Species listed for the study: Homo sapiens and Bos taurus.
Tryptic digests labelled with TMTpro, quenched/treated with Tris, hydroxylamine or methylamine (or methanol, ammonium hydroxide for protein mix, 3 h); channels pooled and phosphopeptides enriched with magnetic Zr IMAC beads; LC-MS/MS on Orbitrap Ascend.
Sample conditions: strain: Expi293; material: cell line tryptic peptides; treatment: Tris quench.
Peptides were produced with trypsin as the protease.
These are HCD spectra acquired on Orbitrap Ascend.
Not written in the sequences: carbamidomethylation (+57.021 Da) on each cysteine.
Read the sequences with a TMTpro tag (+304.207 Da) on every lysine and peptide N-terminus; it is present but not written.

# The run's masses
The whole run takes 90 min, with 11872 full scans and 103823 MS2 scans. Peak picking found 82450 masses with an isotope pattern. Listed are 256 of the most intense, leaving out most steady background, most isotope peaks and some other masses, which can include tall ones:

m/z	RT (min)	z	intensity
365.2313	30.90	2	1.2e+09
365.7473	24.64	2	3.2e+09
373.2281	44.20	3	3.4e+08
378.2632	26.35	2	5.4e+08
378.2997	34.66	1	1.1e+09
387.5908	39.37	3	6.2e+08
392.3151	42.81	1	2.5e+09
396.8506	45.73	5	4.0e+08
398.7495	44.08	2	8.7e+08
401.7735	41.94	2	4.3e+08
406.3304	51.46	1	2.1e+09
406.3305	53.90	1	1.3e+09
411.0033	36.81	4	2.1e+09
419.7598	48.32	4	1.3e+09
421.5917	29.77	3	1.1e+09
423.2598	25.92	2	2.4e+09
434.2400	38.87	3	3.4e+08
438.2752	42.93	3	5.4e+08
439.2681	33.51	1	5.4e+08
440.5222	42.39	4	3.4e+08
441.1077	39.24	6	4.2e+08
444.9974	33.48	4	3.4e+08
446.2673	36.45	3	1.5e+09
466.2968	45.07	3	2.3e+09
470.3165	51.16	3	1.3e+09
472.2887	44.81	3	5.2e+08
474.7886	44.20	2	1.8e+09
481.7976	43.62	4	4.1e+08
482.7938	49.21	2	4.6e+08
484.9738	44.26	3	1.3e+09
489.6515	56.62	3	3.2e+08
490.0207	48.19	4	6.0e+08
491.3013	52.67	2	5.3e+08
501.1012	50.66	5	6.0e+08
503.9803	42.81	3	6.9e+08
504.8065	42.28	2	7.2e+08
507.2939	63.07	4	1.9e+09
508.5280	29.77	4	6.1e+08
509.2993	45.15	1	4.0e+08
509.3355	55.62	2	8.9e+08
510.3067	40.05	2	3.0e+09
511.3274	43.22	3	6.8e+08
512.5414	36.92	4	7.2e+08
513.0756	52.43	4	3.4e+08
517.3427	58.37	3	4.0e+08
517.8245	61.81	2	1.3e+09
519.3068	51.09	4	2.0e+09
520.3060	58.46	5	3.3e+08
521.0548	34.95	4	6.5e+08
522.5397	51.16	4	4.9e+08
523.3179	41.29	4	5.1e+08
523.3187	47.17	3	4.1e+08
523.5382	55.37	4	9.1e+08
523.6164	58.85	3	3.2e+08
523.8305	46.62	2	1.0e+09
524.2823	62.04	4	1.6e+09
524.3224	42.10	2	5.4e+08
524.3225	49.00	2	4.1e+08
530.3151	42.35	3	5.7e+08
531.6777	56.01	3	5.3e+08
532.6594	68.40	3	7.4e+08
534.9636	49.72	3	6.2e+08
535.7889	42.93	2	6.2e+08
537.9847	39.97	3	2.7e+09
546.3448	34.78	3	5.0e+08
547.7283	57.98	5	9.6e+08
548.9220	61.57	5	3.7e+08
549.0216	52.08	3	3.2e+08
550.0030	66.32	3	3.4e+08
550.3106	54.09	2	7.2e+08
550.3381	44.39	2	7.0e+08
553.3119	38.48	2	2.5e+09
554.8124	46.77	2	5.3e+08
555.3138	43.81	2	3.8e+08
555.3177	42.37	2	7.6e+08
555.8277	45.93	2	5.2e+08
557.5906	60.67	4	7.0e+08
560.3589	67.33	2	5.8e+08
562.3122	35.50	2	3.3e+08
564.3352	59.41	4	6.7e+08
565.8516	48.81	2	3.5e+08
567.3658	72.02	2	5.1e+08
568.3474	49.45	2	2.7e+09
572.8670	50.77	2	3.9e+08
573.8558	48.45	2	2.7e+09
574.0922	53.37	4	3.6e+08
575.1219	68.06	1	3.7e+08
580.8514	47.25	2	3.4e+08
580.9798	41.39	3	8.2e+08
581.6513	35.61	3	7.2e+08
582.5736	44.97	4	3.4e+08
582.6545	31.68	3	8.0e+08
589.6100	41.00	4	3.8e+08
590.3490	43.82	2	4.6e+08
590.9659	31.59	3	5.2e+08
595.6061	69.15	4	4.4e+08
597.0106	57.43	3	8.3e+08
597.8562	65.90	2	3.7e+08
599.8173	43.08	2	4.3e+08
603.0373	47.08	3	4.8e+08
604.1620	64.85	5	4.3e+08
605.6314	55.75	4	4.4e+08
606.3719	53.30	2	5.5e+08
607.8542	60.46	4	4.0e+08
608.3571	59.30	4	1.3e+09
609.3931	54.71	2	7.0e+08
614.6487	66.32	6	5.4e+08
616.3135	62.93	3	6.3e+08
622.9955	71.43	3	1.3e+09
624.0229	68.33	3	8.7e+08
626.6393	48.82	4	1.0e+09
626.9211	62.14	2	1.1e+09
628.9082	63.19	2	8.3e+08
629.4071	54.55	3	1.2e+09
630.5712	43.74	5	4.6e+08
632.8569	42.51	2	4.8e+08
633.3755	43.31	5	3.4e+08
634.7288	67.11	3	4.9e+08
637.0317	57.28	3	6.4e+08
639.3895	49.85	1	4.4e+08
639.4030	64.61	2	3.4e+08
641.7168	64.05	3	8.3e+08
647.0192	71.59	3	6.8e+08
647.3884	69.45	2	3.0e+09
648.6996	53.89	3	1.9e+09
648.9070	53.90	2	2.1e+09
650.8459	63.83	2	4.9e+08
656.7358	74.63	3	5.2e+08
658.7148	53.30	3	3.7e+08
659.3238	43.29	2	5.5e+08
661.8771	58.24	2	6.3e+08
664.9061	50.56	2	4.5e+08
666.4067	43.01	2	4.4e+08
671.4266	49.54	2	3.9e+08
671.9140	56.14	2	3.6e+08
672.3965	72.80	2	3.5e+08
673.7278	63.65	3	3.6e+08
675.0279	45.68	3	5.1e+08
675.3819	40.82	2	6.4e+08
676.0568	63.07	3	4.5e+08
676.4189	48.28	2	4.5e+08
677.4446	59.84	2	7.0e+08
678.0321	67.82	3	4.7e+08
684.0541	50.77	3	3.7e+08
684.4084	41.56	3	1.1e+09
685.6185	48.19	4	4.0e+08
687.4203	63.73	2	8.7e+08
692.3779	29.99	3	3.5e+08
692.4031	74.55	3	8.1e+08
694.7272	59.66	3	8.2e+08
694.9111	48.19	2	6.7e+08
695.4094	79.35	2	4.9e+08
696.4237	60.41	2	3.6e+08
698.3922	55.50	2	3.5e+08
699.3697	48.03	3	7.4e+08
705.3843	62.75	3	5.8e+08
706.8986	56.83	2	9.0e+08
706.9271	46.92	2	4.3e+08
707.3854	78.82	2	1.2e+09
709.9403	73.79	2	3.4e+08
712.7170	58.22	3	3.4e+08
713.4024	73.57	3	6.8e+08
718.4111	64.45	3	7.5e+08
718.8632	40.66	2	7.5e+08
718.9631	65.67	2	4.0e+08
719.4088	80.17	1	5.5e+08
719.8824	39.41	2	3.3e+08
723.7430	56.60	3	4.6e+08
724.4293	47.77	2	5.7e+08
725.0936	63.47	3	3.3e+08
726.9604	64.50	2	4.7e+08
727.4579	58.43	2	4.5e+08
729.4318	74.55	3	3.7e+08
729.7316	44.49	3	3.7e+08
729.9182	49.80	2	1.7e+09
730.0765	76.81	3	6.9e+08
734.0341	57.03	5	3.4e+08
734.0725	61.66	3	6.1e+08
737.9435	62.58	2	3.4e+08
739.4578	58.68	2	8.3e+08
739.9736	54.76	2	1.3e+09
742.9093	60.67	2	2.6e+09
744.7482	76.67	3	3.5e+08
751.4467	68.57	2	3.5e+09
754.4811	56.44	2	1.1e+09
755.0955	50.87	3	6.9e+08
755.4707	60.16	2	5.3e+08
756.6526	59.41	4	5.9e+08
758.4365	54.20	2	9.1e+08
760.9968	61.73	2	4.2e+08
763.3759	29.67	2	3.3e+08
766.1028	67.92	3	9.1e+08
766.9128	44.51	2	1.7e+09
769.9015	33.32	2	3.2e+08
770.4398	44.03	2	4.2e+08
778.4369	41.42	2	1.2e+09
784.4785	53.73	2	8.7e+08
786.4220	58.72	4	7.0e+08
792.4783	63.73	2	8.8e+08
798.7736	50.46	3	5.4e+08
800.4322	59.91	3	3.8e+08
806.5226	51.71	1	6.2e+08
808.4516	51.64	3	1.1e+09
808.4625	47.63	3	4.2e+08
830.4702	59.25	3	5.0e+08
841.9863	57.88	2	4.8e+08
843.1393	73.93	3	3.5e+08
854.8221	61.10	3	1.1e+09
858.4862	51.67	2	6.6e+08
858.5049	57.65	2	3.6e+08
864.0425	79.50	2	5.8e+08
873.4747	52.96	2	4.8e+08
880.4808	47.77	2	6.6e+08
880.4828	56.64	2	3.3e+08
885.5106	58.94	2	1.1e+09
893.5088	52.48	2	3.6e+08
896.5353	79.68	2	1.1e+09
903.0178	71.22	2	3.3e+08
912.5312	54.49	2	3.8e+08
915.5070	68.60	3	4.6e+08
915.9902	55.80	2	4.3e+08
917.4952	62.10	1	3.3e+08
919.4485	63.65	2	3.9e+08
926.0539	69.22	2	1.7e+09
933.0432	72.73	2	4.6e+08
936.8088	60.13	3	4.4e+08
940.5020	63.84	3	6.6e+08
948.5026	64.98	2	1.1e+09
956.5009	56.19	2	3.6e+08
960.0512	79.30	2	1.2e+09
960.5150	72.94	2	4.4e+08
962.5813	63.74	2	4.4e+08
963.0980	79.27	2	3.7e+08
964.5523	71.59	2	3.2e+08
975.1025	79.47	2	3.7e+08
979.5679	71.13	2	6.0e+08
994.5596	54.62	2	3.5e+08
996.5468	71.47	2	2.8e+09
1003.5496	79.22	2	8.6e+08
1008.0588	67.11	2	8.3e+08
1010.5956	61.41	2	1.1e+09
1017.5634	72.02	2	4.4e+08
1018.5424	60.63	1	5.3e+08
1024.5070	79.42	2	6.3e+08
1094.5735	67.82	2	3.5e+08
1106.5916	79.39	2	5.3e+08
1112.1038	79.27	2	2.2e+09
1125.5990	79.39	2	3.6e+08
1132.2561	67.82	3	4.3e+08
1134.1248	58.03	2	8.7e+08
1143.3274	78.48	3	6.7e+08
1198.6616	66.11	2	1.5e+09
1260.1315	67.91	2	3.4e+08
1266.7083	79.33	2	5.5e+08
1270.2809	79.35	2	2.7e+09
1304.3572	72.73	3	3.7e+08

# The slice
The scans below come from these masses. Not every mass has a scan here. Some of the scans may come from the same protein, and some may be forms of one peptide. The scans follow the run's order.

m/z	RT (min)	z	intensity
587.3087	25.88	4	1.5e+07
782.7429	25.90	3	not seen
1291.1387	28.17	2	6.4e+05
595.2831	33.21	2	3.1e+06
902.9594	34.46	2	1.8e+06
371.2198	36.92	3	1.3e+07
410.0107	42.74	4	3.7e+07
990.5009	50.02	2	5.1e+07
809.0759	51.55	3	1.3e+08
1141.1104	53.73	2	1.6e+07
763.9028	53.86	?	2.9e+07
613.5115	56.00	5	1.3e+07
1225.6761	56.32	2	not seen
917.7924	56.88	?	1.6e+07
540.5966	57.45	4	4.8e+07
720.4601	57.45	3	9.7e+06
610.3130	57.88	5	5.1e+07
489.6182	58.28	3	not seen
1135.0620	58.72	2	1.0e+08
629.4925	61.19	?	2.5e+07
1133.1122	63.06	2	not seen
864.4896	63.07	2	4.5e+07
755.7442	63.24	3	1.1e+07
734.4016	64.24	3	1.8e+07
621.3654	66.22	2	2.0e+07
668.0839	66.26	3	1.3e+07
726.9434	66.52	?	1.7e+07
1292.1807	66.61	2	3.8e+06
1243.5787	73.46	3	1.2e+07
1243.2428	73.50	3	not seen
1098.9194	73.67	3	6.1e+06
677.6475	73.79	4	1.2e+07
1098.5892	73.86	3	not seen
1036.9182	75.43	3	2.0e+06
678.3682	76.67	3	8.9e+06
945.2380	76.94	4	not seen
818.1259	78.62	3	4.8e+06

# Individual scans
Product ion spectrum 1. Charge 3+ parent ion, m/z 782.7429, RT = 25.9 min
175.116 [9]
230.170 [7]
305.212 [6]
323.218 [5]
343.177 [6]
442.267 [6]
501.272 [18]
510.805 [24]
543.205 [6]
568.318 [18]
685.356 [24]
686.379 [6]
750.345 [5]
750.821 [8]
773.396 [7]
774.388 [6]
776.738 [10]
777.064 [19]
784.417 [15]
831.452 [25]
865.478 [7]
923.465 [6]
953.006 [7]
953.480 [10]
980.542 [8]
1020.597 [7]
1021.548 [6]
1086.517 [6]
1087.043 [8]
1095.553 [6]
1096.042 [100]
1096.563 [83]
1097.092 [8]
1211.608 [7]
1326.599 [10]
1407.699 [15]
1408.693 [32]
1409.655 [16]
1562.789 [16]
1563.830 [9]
Best match: HQDVPSQDDSKPTQR (confidence 0.99)
From: L-aminoadipate-semialdehyde dehydrogenase-phosphopantetheinyl transferase (AASDHPPT, Q9NRN7)
Peak labels:
| m/z | ion |
|---|---|
| 175.116 | y1 |
| 305.212 | cleaved tag |
| 343.177 | b3++ |
| 442.267 | b1 |
| 501.272 | y4 |
| 510.805 | y6++ |
| 568.318 | y7++ |
| 685.356 | b3 |
| 773.396 | y11-NH3++ |
| 776.738 | p-H2O+++ |
| 777.064 | p-NH3+++ |
| 784.417 | b4 |
| 831.452 | y12++ |
| 923.465 | b11++ |
| 1020.597 | y6 |
| 1096.563 | b7 |
| 1211.608 | b8 |
| 1326.599 | b9 |
| 1562.789 | y11 |

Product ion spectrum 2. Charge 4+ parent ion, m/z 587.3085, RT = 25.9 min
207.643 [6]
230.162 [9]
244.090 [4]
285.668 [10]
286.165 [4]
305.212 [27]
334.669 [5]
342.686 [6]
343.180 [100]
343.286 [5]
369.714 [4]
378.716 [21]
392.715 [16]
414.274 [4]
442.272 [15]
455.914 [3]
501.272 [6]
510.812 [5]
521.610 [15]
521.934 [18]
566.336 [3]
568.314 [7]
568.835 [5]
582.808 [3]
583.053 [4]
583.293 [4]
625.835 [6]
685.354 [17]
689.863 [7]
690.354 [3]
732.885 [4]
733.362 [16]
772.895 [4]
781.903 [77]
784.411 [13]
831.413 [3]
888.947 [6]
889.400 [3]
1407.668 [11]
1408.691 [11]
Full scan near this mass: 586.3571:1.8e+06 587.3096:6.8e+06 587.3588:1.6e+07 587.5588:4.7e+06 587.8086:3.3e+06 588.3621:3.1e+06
The same neutral mass as scan 1, in a different charge state and at about the same time. Shared peaks include scan 1's b1, b3, b3++, b4, y4, y6++ and y7++.
Best match: HQDVPSQDDSKPTQR (confidence 0.99)
From: L-aminoadipate-semialdehyde dehydrogenase-phosphopantetheinyl transferase (AASDHPPT, Q9NRN7)
Peak labels:
| m/z | ion |
|---|---|
| 244.090 | int. QD |
| 285.668 | b2++ |
| 305.212 | cleaved tag |
| 334.669 | b3-NH3++ |
| 343.180 | b3++ |
| 392.715 | b4++ |
| 414.274 | a1 |
| 442.272 | b1 |
| 501.272 | y4 |
| 510.812 | y6++ |
| 521.610 | y11+++ |
| 568.314 | y7++ |
| 582.808 | p-H2O++++ |
| 583.053 | p-NH3++++ |
| 625.835 | y8++ |
| 685.354 | b3 |
| 689.863 | y9++ |
| 772.895 | y11-H2O++ |
| 781.903 | y11++ |
| 784.411 | b4 |
| 888.947 | y13++ |

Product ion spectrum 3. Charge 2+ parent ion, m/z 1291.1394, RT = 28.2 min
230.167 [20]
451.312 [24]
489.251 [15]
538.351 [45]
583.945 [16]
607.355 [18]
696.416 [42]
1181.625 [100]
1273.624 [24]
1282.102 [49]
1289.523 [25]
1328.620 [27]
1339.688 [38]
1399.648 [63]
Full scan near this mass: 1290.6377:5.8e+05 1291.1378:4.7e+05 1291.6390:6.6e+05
Best match: SSQGSSSSTQSAPSETASASK via the M+1 peak (confidence 0.90)
From: MYND-type zinc finger-containing chromatin reader ZMYND8 (ZMYND8, Q9ULU4)
Peak labels:
| m/z | ion |
|---|---|
| 451.312 | y1 |
| 538.351 | y2 |
| 696.416 | y4 |
| 1181.625 | y9 |
| 1328.620 | b11 |
| 1339.688 | y11 |
| 1399.648 | b12 |

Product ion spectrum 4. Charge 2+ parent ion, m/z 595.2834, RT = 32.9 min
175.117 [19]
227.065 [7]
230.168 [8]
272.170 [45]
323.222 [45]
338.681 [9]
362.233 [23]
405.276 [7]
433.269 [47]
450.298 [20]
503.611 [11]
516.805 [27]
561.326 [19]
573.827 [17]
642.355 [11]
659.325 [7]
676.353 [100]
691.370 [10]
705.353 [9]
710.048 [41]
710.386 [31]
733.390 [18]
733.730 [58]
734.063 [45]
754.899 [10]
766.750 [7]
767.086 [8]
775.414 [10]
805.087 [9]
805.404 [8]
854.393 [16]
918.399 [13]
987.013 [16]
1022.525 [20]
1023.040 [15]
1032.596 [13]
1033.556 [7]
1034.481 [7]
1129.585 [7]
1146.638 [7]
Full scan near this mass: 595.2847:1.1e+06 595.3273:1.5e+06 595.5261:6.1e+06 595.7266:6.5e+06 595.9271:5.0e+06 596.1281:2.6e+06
Best match: unknown

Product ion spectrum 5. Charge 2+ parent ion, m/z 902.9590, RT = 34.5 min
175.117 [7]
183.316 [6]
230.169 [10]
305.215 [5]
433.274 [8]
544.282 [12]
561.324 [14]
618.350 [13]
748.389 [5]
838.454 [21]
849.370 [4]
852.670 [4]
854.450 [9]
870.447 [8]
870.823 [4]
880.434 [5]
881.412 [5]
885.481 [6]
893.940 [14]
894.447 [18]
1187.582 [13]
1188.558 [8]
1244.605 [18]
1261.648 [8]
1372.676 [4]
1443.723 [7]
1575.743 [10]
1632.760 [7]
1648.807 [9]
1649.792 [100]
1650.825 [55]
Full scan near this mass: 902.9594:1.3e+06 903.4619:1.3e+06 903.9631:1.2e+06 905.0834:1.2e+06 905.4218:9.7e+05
Best match: GAGAELASWNPGSQR (confidence 0.90)
From: Serine protease HTRA2, mitochondrial (HTRA2, A0AAA9THI0, Bos taurus)
Peak labels:
| m/z | ion |
|---|---|
| 175.117 | y1 |
| 305.215 | cleaved tag |
| 433.274 | b2 |
| 544.282 | y5 |
| 561.324 | b4 |
| 894.447 | p-NH3++ |
| 1244.605 | y11 |
| 1261.648 | b10 |
| 1372.676 | y13 |
| 1443.723 | y14 |

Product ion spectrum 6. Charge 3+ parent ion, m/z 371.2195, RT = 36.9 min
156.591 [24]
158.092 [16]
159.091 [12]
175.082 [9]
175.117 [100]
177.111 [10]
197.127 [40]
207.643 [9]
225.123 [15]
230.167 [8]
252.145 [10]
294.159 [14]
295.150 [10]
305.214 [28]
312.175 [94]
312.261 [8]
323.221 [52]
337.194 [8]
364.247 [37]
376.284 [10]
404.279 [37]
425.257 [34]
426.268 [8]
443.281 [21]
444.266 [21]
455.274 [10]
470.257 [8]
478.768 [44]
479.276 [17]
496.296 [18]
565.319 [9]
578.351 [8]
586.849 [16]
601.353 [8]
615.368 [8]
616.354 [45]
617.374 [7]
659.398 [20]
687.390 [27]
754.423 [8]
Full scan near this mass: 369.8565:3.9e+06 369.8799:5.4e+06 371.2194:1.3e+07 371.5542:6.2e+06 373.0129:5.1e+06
Best match: VPEGLHR (confidence 0.95)
From: Cadherin-15 (CDH15, P55291)
Peak labels:
| m/z | ion |
|---|---|
| 156.591 | y2++ |
| 158.092 | y1-NH3 |
| 175.117 | y1 |
| 295.150 | y2-NH3 |
| 305.214 | cleaved tag |
| 312.175 | y2 |
| 376.284 | a1 |
| 404.279 | b1 |
| 425.257 | y3 |
| 659.398 | a4 |
| 687.390 | b4 |

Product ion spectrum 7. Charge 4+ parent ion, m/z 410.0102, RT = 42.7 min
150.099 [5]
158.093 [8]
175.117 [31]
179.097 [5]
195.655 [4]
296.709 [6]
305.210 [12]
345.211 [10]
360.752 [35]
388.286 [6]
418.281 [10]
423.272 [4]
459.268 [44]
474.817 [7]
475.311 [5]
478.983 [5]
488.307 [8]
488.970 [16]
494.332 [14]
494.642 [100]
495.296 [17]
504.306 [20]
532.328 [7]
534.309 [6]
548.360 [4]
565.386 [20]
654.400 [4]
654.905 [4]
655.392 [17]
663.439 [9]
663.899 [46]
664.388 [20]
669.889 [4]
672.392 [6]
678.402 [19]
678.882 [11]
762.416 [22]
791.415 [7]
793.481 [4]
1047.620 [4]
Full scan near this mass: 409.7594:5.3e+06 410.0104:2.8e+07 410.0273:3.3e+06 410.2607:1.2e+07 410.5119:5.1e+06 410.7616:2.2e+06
Best match: IRDIDLKR (confidence 0.95)
From: Serine/arginine-rich splicing factor 5 (SRSF5, Q13243)
Peak labels:
| m/z | ion |
|---|---|
| 158.093 | y1-NH3 |
| 175.117 | y1 |
| 305.210 | cleaved tag |
| 345.211 | b3++ |
| 360.752 | y3++ |
| 459.268 | b5++ |
| 488.307 | b7+++ |
| 672.392 | b3-NH3 |

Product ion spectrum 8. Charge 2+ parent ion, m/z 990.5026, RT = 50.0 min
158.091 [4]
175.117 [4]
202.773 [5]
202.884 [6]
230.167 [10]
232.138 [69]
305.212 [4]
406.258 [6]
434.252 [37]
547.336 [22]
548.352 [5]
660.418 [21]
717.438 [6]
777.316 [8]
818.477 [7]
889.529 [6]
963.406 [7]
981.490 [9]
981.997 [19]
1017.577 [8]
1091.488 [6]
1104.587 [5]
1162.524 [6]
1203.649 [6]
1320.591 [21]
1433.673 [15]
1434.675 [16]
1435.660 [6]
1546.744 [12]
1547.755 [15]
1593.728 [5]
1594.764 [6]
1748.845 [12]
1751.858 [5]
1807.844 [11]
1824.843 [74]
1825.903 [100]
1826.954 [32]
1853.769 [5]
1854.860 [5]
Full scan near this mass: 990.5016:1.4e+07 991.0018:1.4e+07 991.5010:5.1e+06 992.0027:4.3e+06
Best match: EILGTAQSVGCNVDGR (confidence 0.99)
From: Large ribosomal subunit protein uL11 (RPL12, P30050)
Peak labels:
| m/z | ion |
|---|---|
| 158.091 | y1-NH3 |
| 175.117 | y1 |
| 232.138 | y2 |
| 305.212 | cleaved tag |
| 406.258 | a1 |
| 434.252 | b1 |
| 547.336 | b2 |
| 660.418 | b3 |
| 717.438 | b4 |
| 777.316 | y7 |
| 818.477 | b5 |
| 889.529 | b6 |
| 963.406 | y9 |
| 981.490 | p-H2O++ |
| 981.997 | p-NH3++ |
| 1017.577 | b7 |
| 1091.488 | y10 |
| 1162.524 | y11 |
| 1320.591 | y13 |
| 1433.673 | y14 |
| 1434.675 | y14 iso1 |
| 1546.744 | y15 |
| 1547.755 | y15 iso1 |
| 1748.845 | b14 |

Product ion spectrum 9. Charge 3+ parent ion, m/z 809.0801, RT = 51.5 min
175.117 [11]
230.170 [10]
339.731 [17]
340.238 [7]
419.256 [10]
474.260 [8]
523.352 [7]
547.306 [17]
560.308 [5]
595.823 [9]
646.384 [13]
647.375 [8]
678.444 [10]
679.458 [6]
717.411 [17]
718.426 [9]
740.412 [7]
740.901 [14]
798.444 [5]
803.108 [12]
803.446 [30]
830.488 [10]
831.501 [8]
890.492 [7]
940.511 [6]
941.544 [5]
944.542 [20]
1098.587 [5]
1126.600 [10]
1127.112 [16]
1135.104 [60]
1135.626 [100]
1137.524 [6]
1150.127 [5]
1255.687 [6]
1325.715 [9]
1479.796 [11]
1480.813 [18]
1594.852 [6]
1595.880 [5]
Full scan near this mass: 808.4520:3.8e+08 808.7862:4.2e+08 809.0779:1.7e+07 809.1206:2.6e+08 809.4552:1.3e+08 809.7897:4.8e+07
Best match: RGTGGVDTAAVGGVFDVSNADR (confidence 0.60)
From: Creatine kinase B-type (CKB, P12277), if the peptide is right
Peak labels:
| m/z | ion |
|---|---|
| 175.117 | y1 |
| 474.260 | b7++ |
| 560.308 | b9++ |
| 595.823 | b10++ |

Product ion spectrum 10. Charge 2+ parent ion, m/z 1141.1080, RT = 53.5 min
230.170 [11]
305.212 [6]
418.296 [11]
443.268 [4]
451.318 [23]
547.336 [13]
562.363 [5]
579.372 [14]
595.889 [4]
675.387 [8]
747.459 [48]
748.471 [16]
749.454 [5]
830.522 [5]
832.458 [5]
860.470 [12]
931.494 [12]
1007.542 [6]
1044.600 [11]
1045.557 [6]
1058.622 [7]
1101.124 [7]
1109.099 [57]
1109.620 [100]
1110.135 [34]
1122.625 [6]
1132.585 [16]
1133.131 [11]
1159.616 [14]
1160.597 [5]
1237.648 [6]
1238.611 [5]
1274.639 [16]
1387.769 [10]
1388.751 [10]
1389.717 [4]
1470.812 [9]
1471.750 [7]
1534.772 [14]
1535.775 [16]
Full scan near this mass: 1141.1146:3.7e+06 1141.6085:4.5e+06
Best match: LEQGQAIDDLM(+15.99)PAQK (confidence 0.99)
From: Creatine kinase B-type (CKB, P12277)
Peak labels:
| m/z | ion |
|---|---|
| 305.212 | cleaved tag |
| 418.296 | b1 |
| 451.318 | y1 |
| 547.336 | b2 |
| 579.372 | y2 |
| 675.387 | b3 |
| 747.459 | y4 |
| 860.470 | b5 |
| 931.494 | b6 |
| 1044.600 | b7 |
| 1122.625 | y7 |
| 1132.585 | p-NH3++ |
| 1159.616 | b8 |
| 1237.648 | y8 |
| 1274.639 | b9 |
| 1534.772 | b11 |
| 1535.775 | b11 iso1 |

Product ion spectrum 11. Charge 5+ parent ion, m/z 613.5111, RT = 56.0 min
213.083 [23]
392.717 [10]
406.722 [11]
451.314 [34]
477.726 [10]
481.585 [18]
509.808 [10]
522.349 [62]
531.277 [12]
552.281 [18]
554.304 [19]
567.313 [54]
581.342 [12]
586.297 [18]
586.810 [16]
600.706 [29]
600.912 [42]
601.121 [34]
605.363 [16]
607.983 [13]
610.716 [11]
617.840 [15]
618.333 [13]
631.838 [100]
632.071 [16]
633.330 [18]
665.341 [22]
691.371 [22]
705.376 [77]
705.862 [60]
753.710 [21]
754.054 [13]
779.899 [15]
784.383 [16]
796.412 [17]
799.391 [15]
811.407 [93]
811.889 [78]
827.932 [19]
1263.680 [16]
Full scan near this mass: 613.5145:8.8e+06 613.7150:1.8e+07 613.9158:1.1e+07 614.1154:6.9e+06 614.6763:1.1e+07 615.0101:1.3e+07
Best match: LRFPAEDEFPDLSAHNNHM(+15.99)AK (confidence 0.90)
From: Creatine kinase B-type (CKB, P12277)
Peak labels:
| m/z | ion |
|---|---|
| 451.314 | y1 |
| 481.585 | y10+++ |
| 509.808 | b6++ |
| 522.349 | y2 |
| 552.281 | y12+++ |
| 554.304 | y7-CH4SO++ |
| 567.313 | b7++ |
| 586.297 | y7++ |
| 631.838 | b8++ |
| 665.341 | y9++ |
| 705.376 | b9++ |
| 811.407 | b11++ |
| 827.932 | y12++ |

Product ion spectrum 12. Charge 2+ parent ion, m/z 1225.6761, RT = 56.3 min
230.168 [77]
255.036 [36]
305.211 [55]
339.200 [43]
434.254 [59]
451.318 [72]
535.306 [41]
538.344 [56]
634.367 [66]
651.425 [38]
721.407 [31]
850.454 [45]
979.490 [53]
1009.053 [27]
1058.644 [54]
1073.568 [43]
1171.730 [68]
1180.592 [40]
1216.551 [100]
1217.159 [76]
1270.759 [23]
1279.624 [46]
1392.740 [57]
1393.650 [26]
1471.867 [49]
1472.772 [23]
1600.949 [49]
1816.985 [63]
Best match: unidentified

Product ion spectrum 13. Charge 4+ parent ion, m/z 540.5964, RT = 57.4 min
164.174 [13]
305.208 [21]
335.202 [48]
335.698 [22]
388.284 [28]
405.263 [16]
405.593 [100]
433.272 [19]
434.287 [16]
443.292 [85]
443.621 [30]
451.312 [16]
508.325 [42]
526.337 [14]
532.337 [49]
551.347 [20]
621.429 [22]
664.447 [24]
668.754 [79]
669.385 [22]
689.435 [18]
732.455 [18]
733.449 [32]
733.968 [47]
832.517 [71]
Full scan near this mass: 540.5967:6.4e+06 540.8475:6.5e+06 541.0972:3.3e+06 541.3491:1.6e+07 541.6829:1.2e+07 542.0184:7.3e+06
Best match: AGVHIKLPNLGK (confidence 0.99)
From: Creatine kinase B-type (CKB, P12277)
Peak labels:
| m/z | ion |
|---|---|
| 335.202 | b4++ |
| 405.593 | b6+++ |
| 433.272 | b2 |
| 434.287 | y1-NH3 |
| 443.292 | b7+++ |
| 451.312 | y1 |
| 532.337 | b3 |
| 551.347 | b10+++ |
| 621.429 | y3 |
| 664.447 | b7++ |
| 669.385 | b4 |
| 832.517 | y5 |

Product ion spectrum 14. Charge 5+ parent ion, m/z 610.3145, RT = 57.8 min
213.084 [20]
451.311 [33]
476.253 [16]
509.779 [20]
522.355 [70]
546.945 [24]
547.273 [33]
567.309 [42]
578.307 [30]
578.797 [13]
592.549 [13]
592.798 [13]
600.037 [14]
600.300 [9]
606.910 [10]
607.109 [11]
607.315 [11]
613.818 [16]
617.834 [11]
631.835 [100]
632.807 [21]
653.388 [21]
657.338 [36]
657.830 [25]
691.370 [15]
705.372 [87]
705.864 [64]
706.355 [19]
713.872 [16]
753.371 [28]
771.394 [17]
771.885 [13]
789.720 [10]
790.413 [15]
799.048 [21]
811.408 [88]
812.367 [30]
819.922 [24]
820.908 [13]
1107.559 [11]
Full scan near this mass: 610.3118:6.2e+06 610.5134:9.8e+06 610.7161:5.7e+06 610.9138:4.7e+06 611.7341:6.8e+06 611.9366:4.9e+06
Relative to scan 11, the neutral mass is about 15.98 Da lighter. Shared peaks include scan 11's b7++, b8++, b9++, b11++, y1 and y2. Moved by the same mass, divided by the ion's charge: that scan's y7++ to 578.307, y9++ to 657.338, y10+++ to 476.253, y12++ to 819.922, y12+++ to 546.945.
Best match: LRFPAEDEFPDLSAHNNHMAK (confidence 0.99)
From: Creatine kinase B-type (CKB, P12277)
Peak labels:
| m/z | ion |
|---|---|
| 213.084 | int. PD |
| 451.311 | y1 |
| 476.253 | y10+++ |
| 509.779 | y6++ |
| 522.355 | y2 |
| 546.945 | y12+++ |
| 567.309 | b7++ |
| 578.307 | y7++ |
| 606.910 | p-NH3^5 |
| 607.109 | p-NH3^5 iso1 |
| 607.315 | p-NH3^5 iso2 |
| 613.818 | y8++ |
| 631.835 | b8++ |
| 653.388 | y3 |
| 657.338 | y9++ |
| 705.372 | b9++ |
| 713.872 | y10++ |
| 753.371 | b17+++ |
| 771.394 | y11++ |
| 799.048 | b18+++ |
| 811.408 | b11++ |
| 819.922 | y12++ |

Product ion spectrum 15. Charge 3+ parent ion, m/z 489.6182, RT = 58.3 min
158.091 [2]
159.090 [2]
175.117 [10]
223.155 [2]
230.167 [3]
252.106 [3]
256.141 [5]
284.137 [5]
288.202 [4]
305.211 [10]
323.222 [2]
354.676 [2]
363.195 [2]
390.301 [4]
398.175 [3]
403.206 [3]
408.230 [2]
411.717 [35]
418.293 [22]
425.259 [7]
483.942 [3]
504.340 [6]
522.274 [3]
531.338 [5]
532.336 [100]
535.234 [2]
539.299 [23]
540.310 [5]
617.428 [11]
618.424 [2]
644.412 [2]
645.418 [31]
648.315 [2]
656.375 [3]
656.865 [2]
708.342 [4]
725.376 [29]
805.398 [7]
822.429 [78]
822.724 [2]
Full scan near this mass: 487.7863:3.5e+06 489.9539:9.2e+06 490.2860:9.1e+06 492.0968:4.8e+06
Best match: LNIPWNHIR (confidence 0.99)
From: L-aminoadipate-semialdehyde dehydrogenase-phosphopantetheinyl transferase (AASDHPPT, Q9NRN7)
Peak labels:
| m/z | ion |
|---|---|
| 158.091 | y1-NH3 |
| 159.090 | imm. W |
| 175.117 | y1 |
| 252.106 | int. NH |
| 256.141 | int. PW-CO |
| 284.137 | int. PW |
| 288.202 | y2 |
| 305.211 | cleaved tag |
| 354.676 | y5-NH3++ |
| 363.195 | y5++ |
| 390.301 | a1 |
| 398.175 | int. PWN |
| 403.206 | y6-NH3++ |
| 408.230 | y3-NH3 |
| 411.717 | y6++ |
| 418.293 | b1 |
| 425.259 | y3 |
| 483.942 | p-NH3+++ |
| 504.340 | a2 |
| 522.274 | y4-NH3 |
| 532.336 | b2 |
| 535.234 | int. PWNH |
| 539.299 | y4 |
| 617.428 | a3 |
| 645.418 | b3 |
| 648.315 | int. PWNHI |
| 708.342 | y5-NH3 |
| 725.376 | y5 |
| 805.398 | y6-NH3 |
| 822.429 | y6 |

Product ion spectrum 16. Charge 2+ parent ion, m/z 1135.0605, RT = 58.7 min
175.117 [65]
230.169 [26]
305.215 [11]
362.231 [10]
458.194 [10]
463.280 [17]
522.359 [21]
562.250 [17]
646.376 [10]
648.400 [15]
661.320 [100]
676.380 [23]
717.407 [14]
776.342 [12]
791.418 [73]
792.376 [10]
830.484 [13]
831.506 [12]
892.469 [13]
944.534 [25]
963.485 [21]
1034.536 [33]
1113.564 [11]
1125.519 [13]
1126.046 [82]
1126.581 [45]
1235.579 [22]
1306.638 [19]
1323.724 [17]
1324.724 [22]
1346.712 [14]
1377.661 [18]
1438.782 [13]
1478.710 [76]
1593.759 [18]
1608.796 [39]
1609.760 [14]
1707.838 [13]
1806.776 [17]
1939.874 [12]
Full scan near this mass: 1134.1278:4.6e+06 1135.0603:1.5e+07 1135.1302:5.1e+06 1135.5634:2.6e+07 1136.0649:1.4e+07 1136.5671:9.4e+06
Best match: GTGGVDTAAVGGVFDVSNADR (confidence 0.99)
From: Creatine kinase B-type (CKB, P12277)
Peak labels:
| m/z | ion |
|---|---|
| 175.117 | y1 |
| 362.231 | b1 |
| 458.194 | y4-NH3 |
| 463.280 | b2 |
| 562.250 | y5 |
| 661.320 | y6 |
| 676.380 | b5 |
| 776.342 | y7 |
| 791.418 | b6 |
| 892.469 | b7 |
| 963.485 | b8 |
| 1034.536 | b9 |
| 1126.046 | p-H2O++ |
| 1235.579 | y12 |
| 1306.638 | y13 |
| 1346.712 | b13 |
| 1377.661 | y14 |
| 1478.710 | y15 |
| 1593.759 | y16 |
| 1608.796 | b15 |
| 1707.838 | b16 |

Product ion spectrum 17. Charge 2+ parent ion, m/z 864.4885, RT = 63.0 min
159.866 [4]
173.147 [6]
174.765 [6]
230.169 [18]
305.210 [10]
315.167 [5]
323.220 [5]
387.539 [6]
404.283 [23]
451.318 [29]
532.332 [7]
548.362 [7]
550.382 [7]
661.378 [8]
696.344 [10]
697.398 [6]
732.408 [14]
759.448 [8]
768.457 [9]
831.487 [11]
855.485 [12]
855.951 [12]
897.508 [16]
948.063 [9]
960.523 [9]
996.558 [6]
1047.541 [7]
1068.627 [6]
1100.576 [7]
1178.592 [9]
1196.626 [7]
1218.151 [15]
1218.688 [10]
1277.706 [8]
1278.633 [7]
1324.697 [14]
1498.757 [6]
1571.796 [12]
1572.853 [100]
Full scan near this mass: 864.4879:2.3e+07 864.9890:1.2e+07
Best match: VQEAVESMVK (confidence 0.99)
From: Protein FAM136A (FAM136A, Q96C01)
Peak labels:
| m/z | ion |
|---|---|
| 305.210 | cleaved tag |
| 404.283 | b1 |
| 451.318 | y1 |
| 532.332 | b2 |
| 550.382 | y2 |
| 661.378 | b3 |
| 732.408 | b4 |
| 768.457 | y4 |
| 831.487 | b5 |
| 855.485 | p-H2O++ |
| 897.508 | y5 |
| 960.523 | b6 |
| 996.558 | y6 |
| 1047.541 | b7 |
| 1178.592 | b8 |
| 1196.626 | y8 |
| 1324.697 | y9 |

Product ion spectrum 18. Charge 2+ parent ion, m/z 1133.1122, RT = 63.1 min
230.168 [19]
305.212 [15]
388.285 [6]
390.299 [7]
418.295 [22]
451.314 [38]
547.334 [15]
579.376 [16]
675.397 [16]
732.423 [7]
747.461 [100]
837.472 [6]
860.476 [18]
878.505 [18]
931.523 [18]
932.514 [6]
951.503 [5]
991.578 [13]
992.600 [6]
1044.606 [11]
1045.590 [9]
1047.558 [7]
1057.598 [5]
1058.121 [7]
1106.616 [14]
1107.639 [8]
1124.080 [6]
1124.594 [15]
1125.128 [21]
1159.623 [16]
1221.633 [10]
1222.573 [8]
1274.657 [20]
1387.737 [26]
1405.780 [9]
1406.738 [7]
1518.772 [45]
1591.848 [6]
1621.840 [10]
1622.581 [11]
Compared with scan 10, this peptide measures about 15.99 Da lighter. Shared peaks include that scan's b3, b5, b7, b8, b9, y1, y2 and y4. Shifted by that mass: scan 10's b11 to 1518.772, y7 to 1106.616, y8 to 1221.633.
Best match: LEQGQAIDDLMPAQK (confidence 0.99)
From: Creatine kinase B-type (CKB, P12277)
Peak labels:
| m/z | ion |
|---|---|
| 305.212 | cleaved tag |
| 390.299 | a1 |
| 418.295 | b1 |
| 451.314 | y1 |
| 547.334 | b2 |
| 579.376 | y2 |
| 675.397 | b3 |
| 732.423 | b4 |
| 747.461 | y4 |
| 860.476 | b5 |
| 878.505 | y5 |
| 931.523 | b6 |
| 991.578 | y6 |
| 1044.606 | b7 |
| 1106.616 | y7 |
| 1124.594 | p-NH3++ |
| 1159.623 | b8 |
| 1221.633 | y8 |
| 1274.657 | b9 |
| 1387.737 | b10 |
| 1405.780 | y10 |
| 1518.772 | b11 |

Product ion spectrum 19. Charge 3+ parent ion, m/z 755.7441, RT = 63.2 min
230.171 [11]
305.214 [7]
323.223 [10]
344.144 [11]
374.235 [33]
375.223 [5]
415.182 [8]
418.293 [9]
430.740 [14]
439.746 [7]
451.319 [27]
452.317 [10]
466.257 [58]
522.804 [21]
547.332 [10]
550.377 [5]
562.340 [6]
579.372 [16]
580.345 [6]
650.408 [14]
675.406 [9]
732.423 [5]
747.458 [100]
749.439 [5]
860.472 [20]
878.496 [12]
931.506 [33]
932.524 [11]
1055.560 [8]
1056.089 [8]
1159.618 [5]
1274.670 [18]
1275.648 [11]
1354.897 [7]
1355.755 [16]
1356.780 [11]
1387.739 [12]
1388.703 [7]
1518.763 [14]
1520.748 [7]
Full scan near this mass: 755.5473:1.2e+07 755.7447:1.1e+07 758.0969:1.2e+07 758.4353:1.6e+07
Same neutral mass as scan 18, at another charge and at about the same time. Recurring here: scan 18's b8, b9, b10, b11, y1, y2, y4 and y5.
Best match: LEQGQAIDDLMPAQK (confidence 0.99)
From: Creatine kinase B-type (CKB, P12277)
Peak labels:
| m/z | ion |
|---|---|
| 305.214 | cleaved tag |
| 344.144 | int. IDD |
| 374.235 | y4++ |
| 418.293 | b1 |
| 439.746 | y5++ |
| 451.319 | y1 |
| 547.332 | b2 |
| 562.340 | y2-NH3 |
| 579.372 | y2 |
| 650.408 | y3 |
| 675.406 | b3 |
| 732.423 | b4 |
| 747.458 | y4 |
| 860.472 | b5 |
| 878.496 | y5 |
| 931.506 | b6 |
| 1159.618 | b8 |
| 1274.670 | b9 |
| 1387.739 | b10 |
| 1388.703 | y10-NH3 |
| 1518.763 | b11 |

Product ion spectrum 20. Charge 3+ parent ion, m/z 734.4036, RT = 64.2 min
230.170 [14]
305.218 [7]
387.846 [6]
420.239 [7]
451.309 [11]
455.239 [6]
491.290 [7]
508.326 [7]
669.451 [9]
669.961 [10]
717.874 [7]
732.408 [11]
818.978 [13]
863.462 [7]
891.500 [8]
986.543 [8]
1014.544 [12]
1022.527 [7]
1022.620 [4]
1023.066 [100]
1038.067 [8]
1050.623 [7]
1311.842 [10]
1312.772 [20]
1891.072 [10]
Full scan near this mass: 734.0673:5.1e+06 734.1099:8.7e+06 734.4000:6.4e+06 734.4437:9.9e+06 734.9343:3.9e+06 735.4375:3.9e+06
Best match: not identified

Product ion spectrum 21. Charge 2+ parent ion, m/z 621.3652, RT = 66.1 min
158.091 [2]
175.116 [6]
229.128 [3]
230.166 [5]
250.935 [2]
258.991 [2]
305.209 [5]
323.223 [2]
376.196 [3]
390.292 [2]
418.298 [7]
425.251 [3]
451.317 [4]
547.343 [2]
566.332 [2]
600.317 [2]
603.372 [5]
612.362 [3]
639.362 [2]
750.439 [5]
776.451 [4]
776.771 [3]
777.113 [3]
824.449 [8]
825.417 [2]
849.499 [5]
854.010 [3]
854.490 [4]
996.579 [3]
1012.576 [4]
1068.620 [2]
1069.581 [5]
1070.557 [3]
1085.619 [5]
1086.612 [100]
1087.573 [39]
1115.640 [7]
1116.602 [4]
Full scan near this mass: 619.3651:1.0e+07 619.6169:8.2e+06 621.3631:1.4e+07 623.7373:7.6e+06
Best match: IGQFVFAR (confidence 0.99)
From: L-aminoadipate-semialdehyde dehydrogenase-phosphopantetheinyl transferase (AASDHPPT, Q9NRN7)
Peak labels:
| m/z | ion |
|---|---|
| 158.091 | y1-NH3 |
| 175.116 | y1 |
| 229.128 | y2-NH3 |
| 376.196 | y3-NH3 |
| 418.298 | b1 |
| 603.372 | b3 |
| 612.362 | p-H2O++ |
| 639.362 | y5 |
| 750.439 | b4 |
| 824.449 | y7 |
| 849.499 | b5 |
| 996.579 | b6 |

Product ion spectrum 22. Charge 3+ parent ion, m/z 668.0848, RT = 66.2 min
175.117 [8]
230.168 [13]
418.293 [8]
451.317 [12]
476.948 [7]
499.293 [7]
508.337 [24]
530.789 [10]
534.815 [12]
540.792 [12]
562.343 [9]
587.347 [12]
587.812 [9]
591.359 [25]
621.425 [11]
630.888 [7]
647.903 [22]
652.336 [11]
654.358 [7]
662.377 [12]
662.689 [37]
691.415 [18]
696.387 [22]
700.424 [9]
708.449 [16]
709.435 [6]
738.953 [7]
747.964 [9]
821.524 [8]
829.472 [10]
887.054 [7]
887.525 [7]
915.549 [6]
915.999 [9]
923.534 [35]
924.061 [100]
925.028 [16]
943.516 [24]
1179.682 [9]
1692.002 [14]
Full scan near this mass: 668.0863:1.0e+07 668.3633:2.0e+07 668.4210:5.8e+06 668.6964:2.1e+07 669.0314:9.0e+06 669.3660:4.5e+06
Best match: MKEALLSIGK (confidence 0.99)
From: Protein FAM136A (FAM136A, Q96C01)
Peak labels:
| m/z | ion |
|---|---|
| 451.317 | y1 |
| 499.293 | b3++ |
| 508.337 | y2 |
| 534.815 | b4++ |
| 591.359 | b5++ |
| 621.425 | y3 |
| 647.903 | b6++ |
| 691.415 | b7++ |
| 708.449 | y4 |
| 738.953 | b8-H2O++ |
| 747.964 | b8++ |
| 821.524 | y5 |
Likely co-fragmented peptide: LYDLNHNEIGELIR (3+, m/z 668.36): y1 175.117, y5 587.347, b3 696.387, y7 829.472, y8 943.516

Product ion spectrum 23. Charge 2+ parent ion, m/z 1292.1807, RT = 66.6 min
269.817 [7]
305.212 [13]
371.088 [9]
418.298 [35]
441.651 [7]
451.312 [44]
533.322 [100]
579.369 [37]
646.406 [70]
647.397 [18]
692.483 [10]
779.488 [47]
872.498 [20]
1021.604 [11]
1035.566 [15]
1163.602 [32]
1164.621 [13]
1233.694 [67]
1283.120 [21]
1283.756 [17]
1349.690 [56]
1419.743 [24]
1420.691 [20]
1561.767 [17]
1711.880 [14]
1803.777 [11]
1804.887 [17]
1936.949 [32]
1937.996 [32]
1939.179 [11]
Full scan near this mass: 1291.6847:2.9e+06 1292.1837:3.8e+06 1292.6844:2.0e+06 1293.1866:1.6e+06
Best match: IDLPEYQGEPDEISIQK via the M+1 peak (confidence 0.90)
From: Inosine triphosphate pyrophosphatase (ITPA, Q9BY32)
Peak labels:
| m/z | ion |
|---|---|
| 305.212 | cleaved tag |
| 418.298 | b1 |
| 451.312 | y1 |
| 533.322 | b2 |
| 579.369 | y2 |
| 646.406 | b3 |
| 779.488 | y4 |
| 872.498 | b5 |
| 1021.604 | y6 |
| 1035.566 | b6 |
| 1163.602 | b7 |
| 1233.694 | y8 |
| 1349.690 | b9 |
| 1419.743 | y10 |
| 1561.767 | b11 |
| 1936.949 | y14 |

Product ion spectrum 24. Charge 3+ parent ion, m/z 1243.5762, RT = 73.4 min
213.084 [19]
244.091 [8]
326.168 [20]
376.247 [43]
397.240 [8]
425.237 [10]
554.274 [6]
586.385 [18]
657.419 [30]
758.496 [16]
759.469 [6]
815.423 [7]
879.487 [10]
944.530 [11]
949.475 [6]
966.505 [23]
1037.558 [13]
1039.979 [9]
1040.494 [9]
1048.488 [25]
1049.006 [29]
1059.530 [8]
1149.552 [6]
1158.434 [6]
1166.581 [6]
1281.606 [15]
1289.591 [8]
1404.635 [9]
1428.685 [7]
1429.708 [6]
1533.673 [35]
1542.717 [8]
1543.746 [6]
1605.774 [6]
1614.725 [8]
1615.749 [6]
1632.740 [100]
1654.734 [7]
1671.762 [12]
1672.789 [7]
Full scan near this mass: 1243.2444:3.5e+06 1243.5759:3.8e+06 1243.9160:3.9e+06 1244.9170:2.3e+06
Best match: APLATGEDDDDEVPDLVENFDEASKNEAN via the M+1 peak (confidence 0.85)
From: Transcription factor BTF3 (BTF3, P20290)
Peak labels:
| m/z | ion |
|---|---|
| 213.084 | int. PD |
| 244.091 | int. EN |
| 326.168 | int. EVP |
| 376.247 | b1 |
| 425.237 | int. VPDL |
| 554.274 | int. PDLVE |
| 586.385 | b3 |
| 657.419 | b4 |
| 879.487 | y5 |
| 944.530 | b7 |
| 949.475 | y6-NH3 |
| 966.505 | y6 |
| 1037.558 | y7 |
| 1039.979 | y16-NH3++ |
| 1048.488 | y16++ |
| 1149.552 | y8-NH3 |
| 1166.581 | y8 |
| 1281.606 | y9 |
| 1289.591 | b10 |
| 1404.635 | b11 |
| 1428.685 | y10 |
| 1533.673 | b12 |
| 1542.717 | y11 |
| 1614.725 | b13-H2O |
| 1632.740 | b13 |
| 1654.734 | y12-NH3 |
| 1671.762 | y12 |

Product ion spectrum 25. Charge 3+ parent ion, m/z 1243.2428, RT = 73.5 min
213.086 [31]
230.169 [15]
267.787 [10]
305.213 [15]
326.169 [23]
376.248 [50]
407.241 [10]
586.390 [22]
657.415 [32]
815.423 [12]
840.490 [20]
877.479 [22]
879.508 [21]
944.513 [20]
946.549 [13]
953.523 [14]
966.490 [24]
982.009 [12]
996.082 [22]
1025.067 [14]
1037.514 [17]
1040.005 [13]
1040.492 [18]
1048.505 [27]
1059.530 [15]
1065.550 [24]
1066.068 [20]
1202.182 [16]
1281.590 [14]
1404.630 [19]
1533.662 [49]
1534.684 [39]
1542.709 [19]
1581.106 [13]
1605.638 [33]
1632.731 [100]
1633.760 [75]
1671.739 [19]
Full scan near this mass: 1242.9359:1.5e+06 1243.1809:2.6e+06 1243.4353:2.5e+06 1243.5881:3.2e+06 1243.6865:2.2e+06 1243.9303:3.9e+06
Best match: APLATGEDDDDEVPDLVENFDEASKNEAN (confidence 0.90)
From: Transcription factor BTF3 (BTF3, P20290)
Peak labels:
| m/z | ion |
|---|---|
| 305.213 | cleaved tag |
| 326.169 | int. EVP |
| 376.248 | b1 |
| 586.390 | b3 |
| 657.415 | b4 |
| 944.513 | b7 |
| 966.490 | y6 |
| 1040.005 | y16-NH3++ |
| 1048.505 | y16++ |
| 1059.530 | b8 |
| 1281.590 | y9 |
| 1404.630 | b11 |
| 1533.662 | b12 |
| 1542.709 | y11 |
| 1632.731 | b13 |
| 1671.739 | y12 |

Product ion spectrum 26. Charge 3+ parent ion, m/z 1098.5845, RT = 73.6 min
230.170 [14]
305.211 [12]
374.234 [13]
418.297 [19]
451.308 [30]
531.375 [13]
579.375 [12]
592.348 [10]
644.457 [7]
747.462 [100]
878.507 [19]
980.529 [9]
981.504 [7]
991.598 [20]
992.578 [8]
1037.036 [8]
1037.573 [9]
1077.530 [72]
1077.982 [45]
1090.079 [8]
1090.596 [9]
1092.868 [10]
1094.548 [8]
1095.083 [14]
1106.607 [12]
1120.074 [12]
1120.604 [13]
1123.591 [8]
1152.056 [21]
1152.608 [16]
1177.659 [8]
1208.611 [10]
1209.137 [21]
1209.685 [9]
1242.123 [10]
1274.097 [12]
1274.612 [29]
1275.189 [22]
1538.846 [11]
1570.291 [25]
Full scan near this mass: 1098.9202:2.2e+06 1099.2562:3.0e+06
Against scan 10, the neutral mass is about 1012.53 Da heavier. The peaks in common include scan 10's b1, y2 and y4.
Best match: LLIEM(+15.99)EQRLEQGQAIDDLMPAQK (confidence 0.90)
From: Creatine kinase B-type (CKB, P12277)
Peak labels:
| m/z | ion |
|---|---|
| 305.211 | cleaved tag |
| 374.234 | y4++ |
| 418.297 | b1 |
| 531.375 | b2 |
| 579.375 | y2 |
| 644.457 | b3 |
| 747.462 | y4 |
| 878.507 | y5 |
| 980.529 | b14++ |
| 991.598 | y6 |
| 1106.607 | y7 |
| 1177.659 | b7 |
| 1208.611 | b18++ |

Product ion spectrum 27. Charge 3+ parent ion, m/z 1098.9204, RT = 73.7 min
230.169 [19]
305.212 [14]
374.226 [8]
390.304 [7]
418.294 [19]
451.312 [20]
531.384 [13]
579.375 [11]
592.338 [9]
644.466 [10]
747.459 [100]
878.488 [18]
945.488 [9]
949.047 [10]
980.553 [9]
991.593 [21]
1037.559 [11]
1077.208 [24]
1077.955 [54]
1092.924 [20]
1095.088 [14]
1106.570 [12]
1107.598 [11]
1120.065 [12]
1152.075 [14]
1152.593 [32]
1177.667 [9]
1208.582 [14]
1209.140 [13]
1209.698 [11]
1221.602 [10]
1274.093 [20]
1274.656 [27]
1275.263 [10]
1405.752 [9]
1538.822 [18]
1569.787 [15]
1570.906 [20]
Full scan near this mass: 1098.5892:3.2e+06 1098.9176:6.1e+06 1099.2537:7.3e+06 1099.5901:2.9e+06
Best match: LLIEM(+15.99)EQRLEQGQ(+0.98)AIDDLMPAQK (confidence 0.30); else LLIEM(+15.99)EQRLEQ(+0.98)GQAIDDLMPAQK (confidence 0.30); else LLIEM(+15.99)EQ(+0.98)RLEQGQAIDDLMPAQK (confidence 0.25)
Same sequence; the site is what is uncertain.
From: Creatine kinase B-type (CKB, P12277)
Peak labels, assuming the first:
| m/z | ion |
|---|---|
| 305.212 | cleaved tag |
| 390.304 | a1 |
| 418.294 | b1 |
| 451.312 | y1 |
| 531.384 | b2 |
| 579.375 | y2 |
| 644.466 | b3 |
| 747.459 | y4 |
| 945.488 | b13++ |
| 991.593 | y6 |
| 1037.559 | b15++ |
| 1092.924 | p-H2O+++ |
| 1095.088 | b16++ |
| 1152.593 | b17++ |
| 1177.667 | b7 |
| 1209.140 | b18++ |
| 1274.656 | b19++ |
| 1405.752 | y10 |

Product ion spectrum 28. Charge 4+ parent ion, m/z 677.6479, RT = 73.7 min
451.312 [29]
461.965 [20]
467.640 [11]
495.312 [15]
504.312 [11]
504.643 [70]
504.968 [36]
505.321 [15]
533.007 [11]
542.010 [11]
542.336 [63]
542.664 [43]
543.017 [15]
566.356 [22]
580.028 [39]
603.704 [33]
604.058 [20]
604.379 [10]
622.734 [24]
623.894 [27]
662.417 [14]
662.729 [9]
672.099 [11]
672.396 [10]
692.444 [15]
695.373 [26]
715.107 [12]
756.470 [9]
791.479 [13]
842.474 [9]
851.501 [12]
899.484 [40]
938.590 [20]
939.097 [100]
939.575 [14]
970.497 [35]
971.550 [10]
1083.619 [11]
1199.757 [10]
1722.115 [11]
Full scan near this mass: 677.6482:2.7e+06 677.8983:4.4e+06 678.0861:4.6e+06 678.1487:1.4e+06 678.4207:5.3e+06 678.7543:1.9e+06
Best match: LKPEGLHQLLAGFEDK (confidence 0.99)
From: Inosine triphosphate pyrophosphatase (ITPA, Q9BY32)
Peak labels:
| m/z | ion |
|---|---|
| 451.312 | y1 |
| 461.965 | b7+++ |
| 504.643 | b8+++ |
| 542.336 | b9+++ |
| 566.356 | y2 |
| 580.028 | b10+++ |
| 603.704 | b11+++ |
| 623.894 | b6++ |
| 692.444 | b7++ |
| 756.470 | b8++ |
| 842.474 | y4 |
| 899.484 | y5 |
| 1083.619 | y7 |

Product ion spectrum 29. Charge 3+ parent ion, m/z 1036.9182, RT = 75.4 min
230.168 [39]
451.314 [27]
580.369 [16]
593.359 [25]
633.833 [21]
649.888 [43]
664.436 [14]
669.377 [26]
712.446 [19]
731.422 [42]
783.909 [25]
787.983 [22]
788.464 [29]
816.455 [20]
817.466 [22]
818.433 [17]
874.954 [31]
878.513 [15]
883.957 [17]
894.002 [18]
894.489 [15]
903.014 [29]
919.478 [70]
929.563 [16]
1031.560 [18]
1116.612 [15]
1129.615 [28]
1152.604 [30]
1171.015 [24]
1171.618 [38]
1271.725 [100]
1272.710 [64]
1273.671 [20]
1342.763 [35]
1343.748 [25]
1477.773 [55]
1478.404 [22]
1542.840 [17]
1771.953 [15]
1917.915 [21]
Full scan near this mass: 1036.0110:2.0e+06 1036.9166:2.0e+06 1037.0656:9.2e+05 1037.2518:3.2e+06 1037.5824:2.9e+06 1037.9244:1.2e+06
Best match: LNEGVVEFASYGDLKNAIEK (confidence 0.90)
From: Serine/arginine-rich splicing factor 5 (SRSF5, Q13243)
Peak labels:
| m/z | ion |
|---|---|
| 451.314 | y1 |
| 580.369 | y2 |
| 712.446 | y7++ |
| 817.466 | b5 |
| 878.513 | y5 |

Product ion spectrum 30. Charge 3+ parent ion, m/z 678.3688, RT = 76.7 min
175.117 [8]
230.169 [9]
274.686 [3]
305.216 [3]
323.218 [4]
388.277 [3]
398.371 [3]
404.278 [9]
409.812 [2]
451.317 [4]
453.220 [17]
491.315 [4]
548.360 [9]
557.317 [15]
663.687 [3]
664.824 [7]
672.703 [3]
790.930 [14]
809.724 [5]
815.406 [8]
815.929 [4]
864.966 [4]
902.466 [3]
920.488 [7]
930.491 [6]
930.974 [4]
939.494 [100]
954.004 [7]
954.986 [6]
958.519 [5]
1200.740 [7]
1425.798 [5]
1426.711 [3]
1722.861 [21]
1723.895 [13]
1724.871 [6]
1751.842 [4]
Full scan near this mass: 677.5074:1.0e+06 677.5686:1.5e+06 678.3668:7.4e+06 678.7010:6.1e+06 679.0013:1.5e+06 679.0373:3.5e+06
Best match: VSWQDLKDFMR (confidence 0.98)
From: Serine/arginine-rich splicing factor 5 (SRSF5, Q13243)
Peak labels:
| m/z | ion |
|---|---|
| 175.117 | y1 |
| 404.278 | b1 |
| 453.220 | y3 |
| 491.315 | b2 |
| 557.317 | y6++ |
| 672.703 | p-NH3+++ |
| 790.930 | b8++ |
| 815.406 | y10++ |
| 902.466 | b5-H2O |
| 920.488 | b5 |

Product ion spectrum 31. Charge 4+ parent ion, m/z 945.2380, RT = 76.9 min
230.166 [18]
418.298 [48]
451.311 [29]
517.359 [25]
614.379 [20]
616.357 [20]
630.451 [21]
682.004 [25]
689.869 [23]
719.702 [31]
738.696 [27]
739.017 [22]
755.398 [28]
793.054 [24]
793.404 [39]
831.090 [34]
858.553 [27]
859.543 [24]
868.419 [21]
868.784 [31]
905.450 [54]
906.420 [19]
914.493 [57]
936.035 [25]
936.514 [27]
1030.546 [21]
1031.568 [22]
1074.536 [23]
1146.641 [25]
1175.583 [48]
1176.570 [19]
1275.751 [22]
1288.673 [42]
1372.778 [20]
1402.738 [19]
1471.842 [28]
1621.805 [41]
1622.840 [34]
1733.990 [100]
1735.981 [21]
Best match: SKDYEFMWNPHLGYILTCPSNLGTGLR (confidence 0.90)
From: Creatine kinase B-type (CKB, P12277)
Peak labels:
| m/z | ion |
|---|---|
| 682.004 | b11+++ |
| 689.869 | b6++ |
| 719.702 | b12+++ |
| 738.696 | b13+++ |
| 755.398 | b7++ |
| 793.054 | b14+++ |
| 905.450 | b9++ |
| 914.493 | y9 |
| 1074.536 | y10 |
| 1175.583 | y11 |
| 1288.673 | y12 |
| 1621.805 | y15 |

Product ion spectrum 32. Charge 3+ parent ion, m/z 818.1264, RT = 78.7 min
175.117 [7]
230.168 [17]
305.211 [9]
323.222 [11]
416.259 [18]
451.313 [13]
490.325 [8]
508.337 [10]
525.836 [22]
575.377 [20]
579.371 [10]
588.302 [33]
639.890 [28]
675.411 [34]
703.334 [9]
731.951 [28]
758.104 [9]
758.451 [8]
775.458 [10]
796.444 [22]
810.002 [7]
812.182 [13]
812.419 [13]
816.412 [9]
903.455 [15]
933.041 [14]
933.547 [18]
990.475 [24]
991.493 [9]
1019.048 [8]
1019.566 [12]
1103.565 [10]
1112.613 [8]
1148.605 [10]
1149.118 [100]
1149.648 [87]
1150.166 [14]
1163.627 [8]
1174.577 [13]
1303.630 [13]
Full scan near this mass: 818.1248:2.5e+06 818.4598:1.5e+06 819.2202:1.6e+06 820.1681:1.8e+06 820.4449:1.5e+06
Best match: EKLAVEALSSLDGDLAGR (confidence 0.99)
From: Creatine kinase B-type (CKB, P12277)
Peak labels:
| m/z | ion |
|---|---|
| 175.117 | y1 |
| 305.211 | cleaved tag |
| 416.259 | y4 |
| 490.325 | b3++ |
| 525.836 | b4++ |
| 575.377 | b5++ |
| 588.302 | y6 |
| 639.890 | b6++ |
| 675.411 | b7++ |
| 703.334 | y7 |
| 731.951 | b8++ |
| 775.458 | b9++ |
| 816.412 | y8 |
| 903.455 | y9 |
| 933.041 | b12++ |
| 933.547 | b12++ iso1 |
| 990.475 | y10 |
| 1019.048 | b14++ |
| 1103.565 | y11 |
| 1174.577 | y12 |
| 1303.630 | y13 |

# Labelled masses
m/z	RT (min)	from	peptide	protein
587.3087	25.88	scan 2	HQDVPSQDDSKPTQR	AASDHPPT
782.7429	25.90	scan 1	HQDVPSQDDSKPTQR	AASDHPPT
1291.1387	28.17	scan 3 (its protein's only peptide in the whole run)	SSQGSSSSTQSAPSETASASK via the M+1 peak	ZMYND8 (rests on one peptide)
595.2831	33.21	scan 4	unknown	-
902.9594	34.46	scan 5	GAGAELASWNPGSQR	HTRA2
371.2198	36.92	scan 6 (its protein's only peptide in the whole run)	VPEGLHR	CDH15 (rests on one peptide)
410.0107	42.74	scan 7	IRDIDLKR	SRSF5
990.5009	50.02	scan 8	EILGTAQSVGCNVDGR	RPL12
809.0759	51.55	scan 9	RGTGGVDTAAVGGVFDVSNADR (uncertain)	CKB, if the peptide is right
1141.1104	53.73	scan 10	LEQGQAIDDLM(+15.99)PAQK	CKB
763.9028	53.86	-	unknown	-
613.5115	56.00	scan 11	LRFPAEDEFPDLSAHNNHM(+15.99)AK	CKB
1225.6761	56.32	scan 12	unknown	-
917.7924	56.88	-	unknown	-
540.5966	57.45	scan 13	AGVHIKLPNLGK	CKB
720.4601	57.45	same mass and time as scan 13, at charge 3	AGVHIKLPNLGK	CKB
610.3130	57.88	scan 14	LRFPAEDEFPDLSAHNNHMAK	CKB
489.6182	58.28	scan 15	LNIPWNHIR	AASDHPPT
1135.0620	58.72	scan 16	GTGGVDTAAVGGVFDVSNADR	CKB
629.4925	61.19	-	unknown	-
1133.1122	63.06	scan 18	LEQGQAIDDLMPAQK	CKB
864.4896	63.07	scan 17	VQEAVESMVK	FAM136A
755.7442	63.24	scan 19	LEQGQAIDDLMPAQK	CKB
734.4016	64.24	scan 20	unknown	-
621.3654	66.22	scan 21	IGQFVFAR	AASDHPPT
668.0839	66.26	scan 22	MKEALLSIGK	FAM136A
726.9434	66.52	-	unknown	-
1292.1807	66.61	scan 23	IDLPEYQGEPDEISIQK via the M+1 peak	ITPA
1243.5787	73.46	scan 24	APLATGEDDDDEVPDLVENFDEASKNEAN via the M+1 peak	BTF3
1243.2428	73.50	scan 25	APLATGEDDDDEVPDLVENFDEASKNEAN	BTF3
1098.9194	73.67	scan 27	LLIEM(+15.99)EQRLEQGQ(+0.98)AIDDLMPAQK (site uncertain)	CKB
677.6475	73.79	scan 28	LKPEGLHQLLAGFEDK	ITPA
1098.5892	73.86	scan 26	LLIEM(+15.99)EQRLEQGQAIDDLMPAQK	CKB
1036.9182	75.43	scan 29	LNEGVVEFASYGDLKNAIEK	SRSF5
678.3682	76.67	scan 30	VSWQDLKDFMR	SRSF5
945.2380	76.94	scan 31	SKDYEFMWNPHLGYILTCPSNLGTGLR	CKB
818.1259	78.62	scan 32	EKLAVEALSSLDGDLAGR	CKB

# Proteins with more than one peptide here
- Scans 1, 2, 15 and 21: 3 peptides of L-aminoadipate-semialdehyde dehydrogenase-phosphopantetheinyl transferase (AASDHPPT, Q9NRN7). These scans cover residues 48-55, 75-83 and 253-267 of its 309 residues.
- Scans 7, 29 and 30: 3 peptides of Serine/arginine-rich splicing factor 5 (SRSF5, Q13243). These scans cover residues 30-37, 119-129 and 144-163 of its 272 residues.
- Scans 10, 11, 13, 14, 16, 18, 19, 26, 27, 31 and 32: 7 peptides of Creatine kinase B-type (CKB, P12277). These scans cover residues 12-32, 155-172, 266-304, 321-341 and 359-381 of its 381 residues. Scan 9 may belong here too.
- Scans 17 and 22: 2 peptides of Protein FAM136A (FAM136A, Q96C01). These scans cover residues 9-18 and 129-138 of its 138 residues.
- Scans 23 and 28: 2 peptides of Inosine triphosphate pyrophosphatase (ITPA, Q9BY32). These scans cover residues 40-56 and 95-110 of its 194 residues.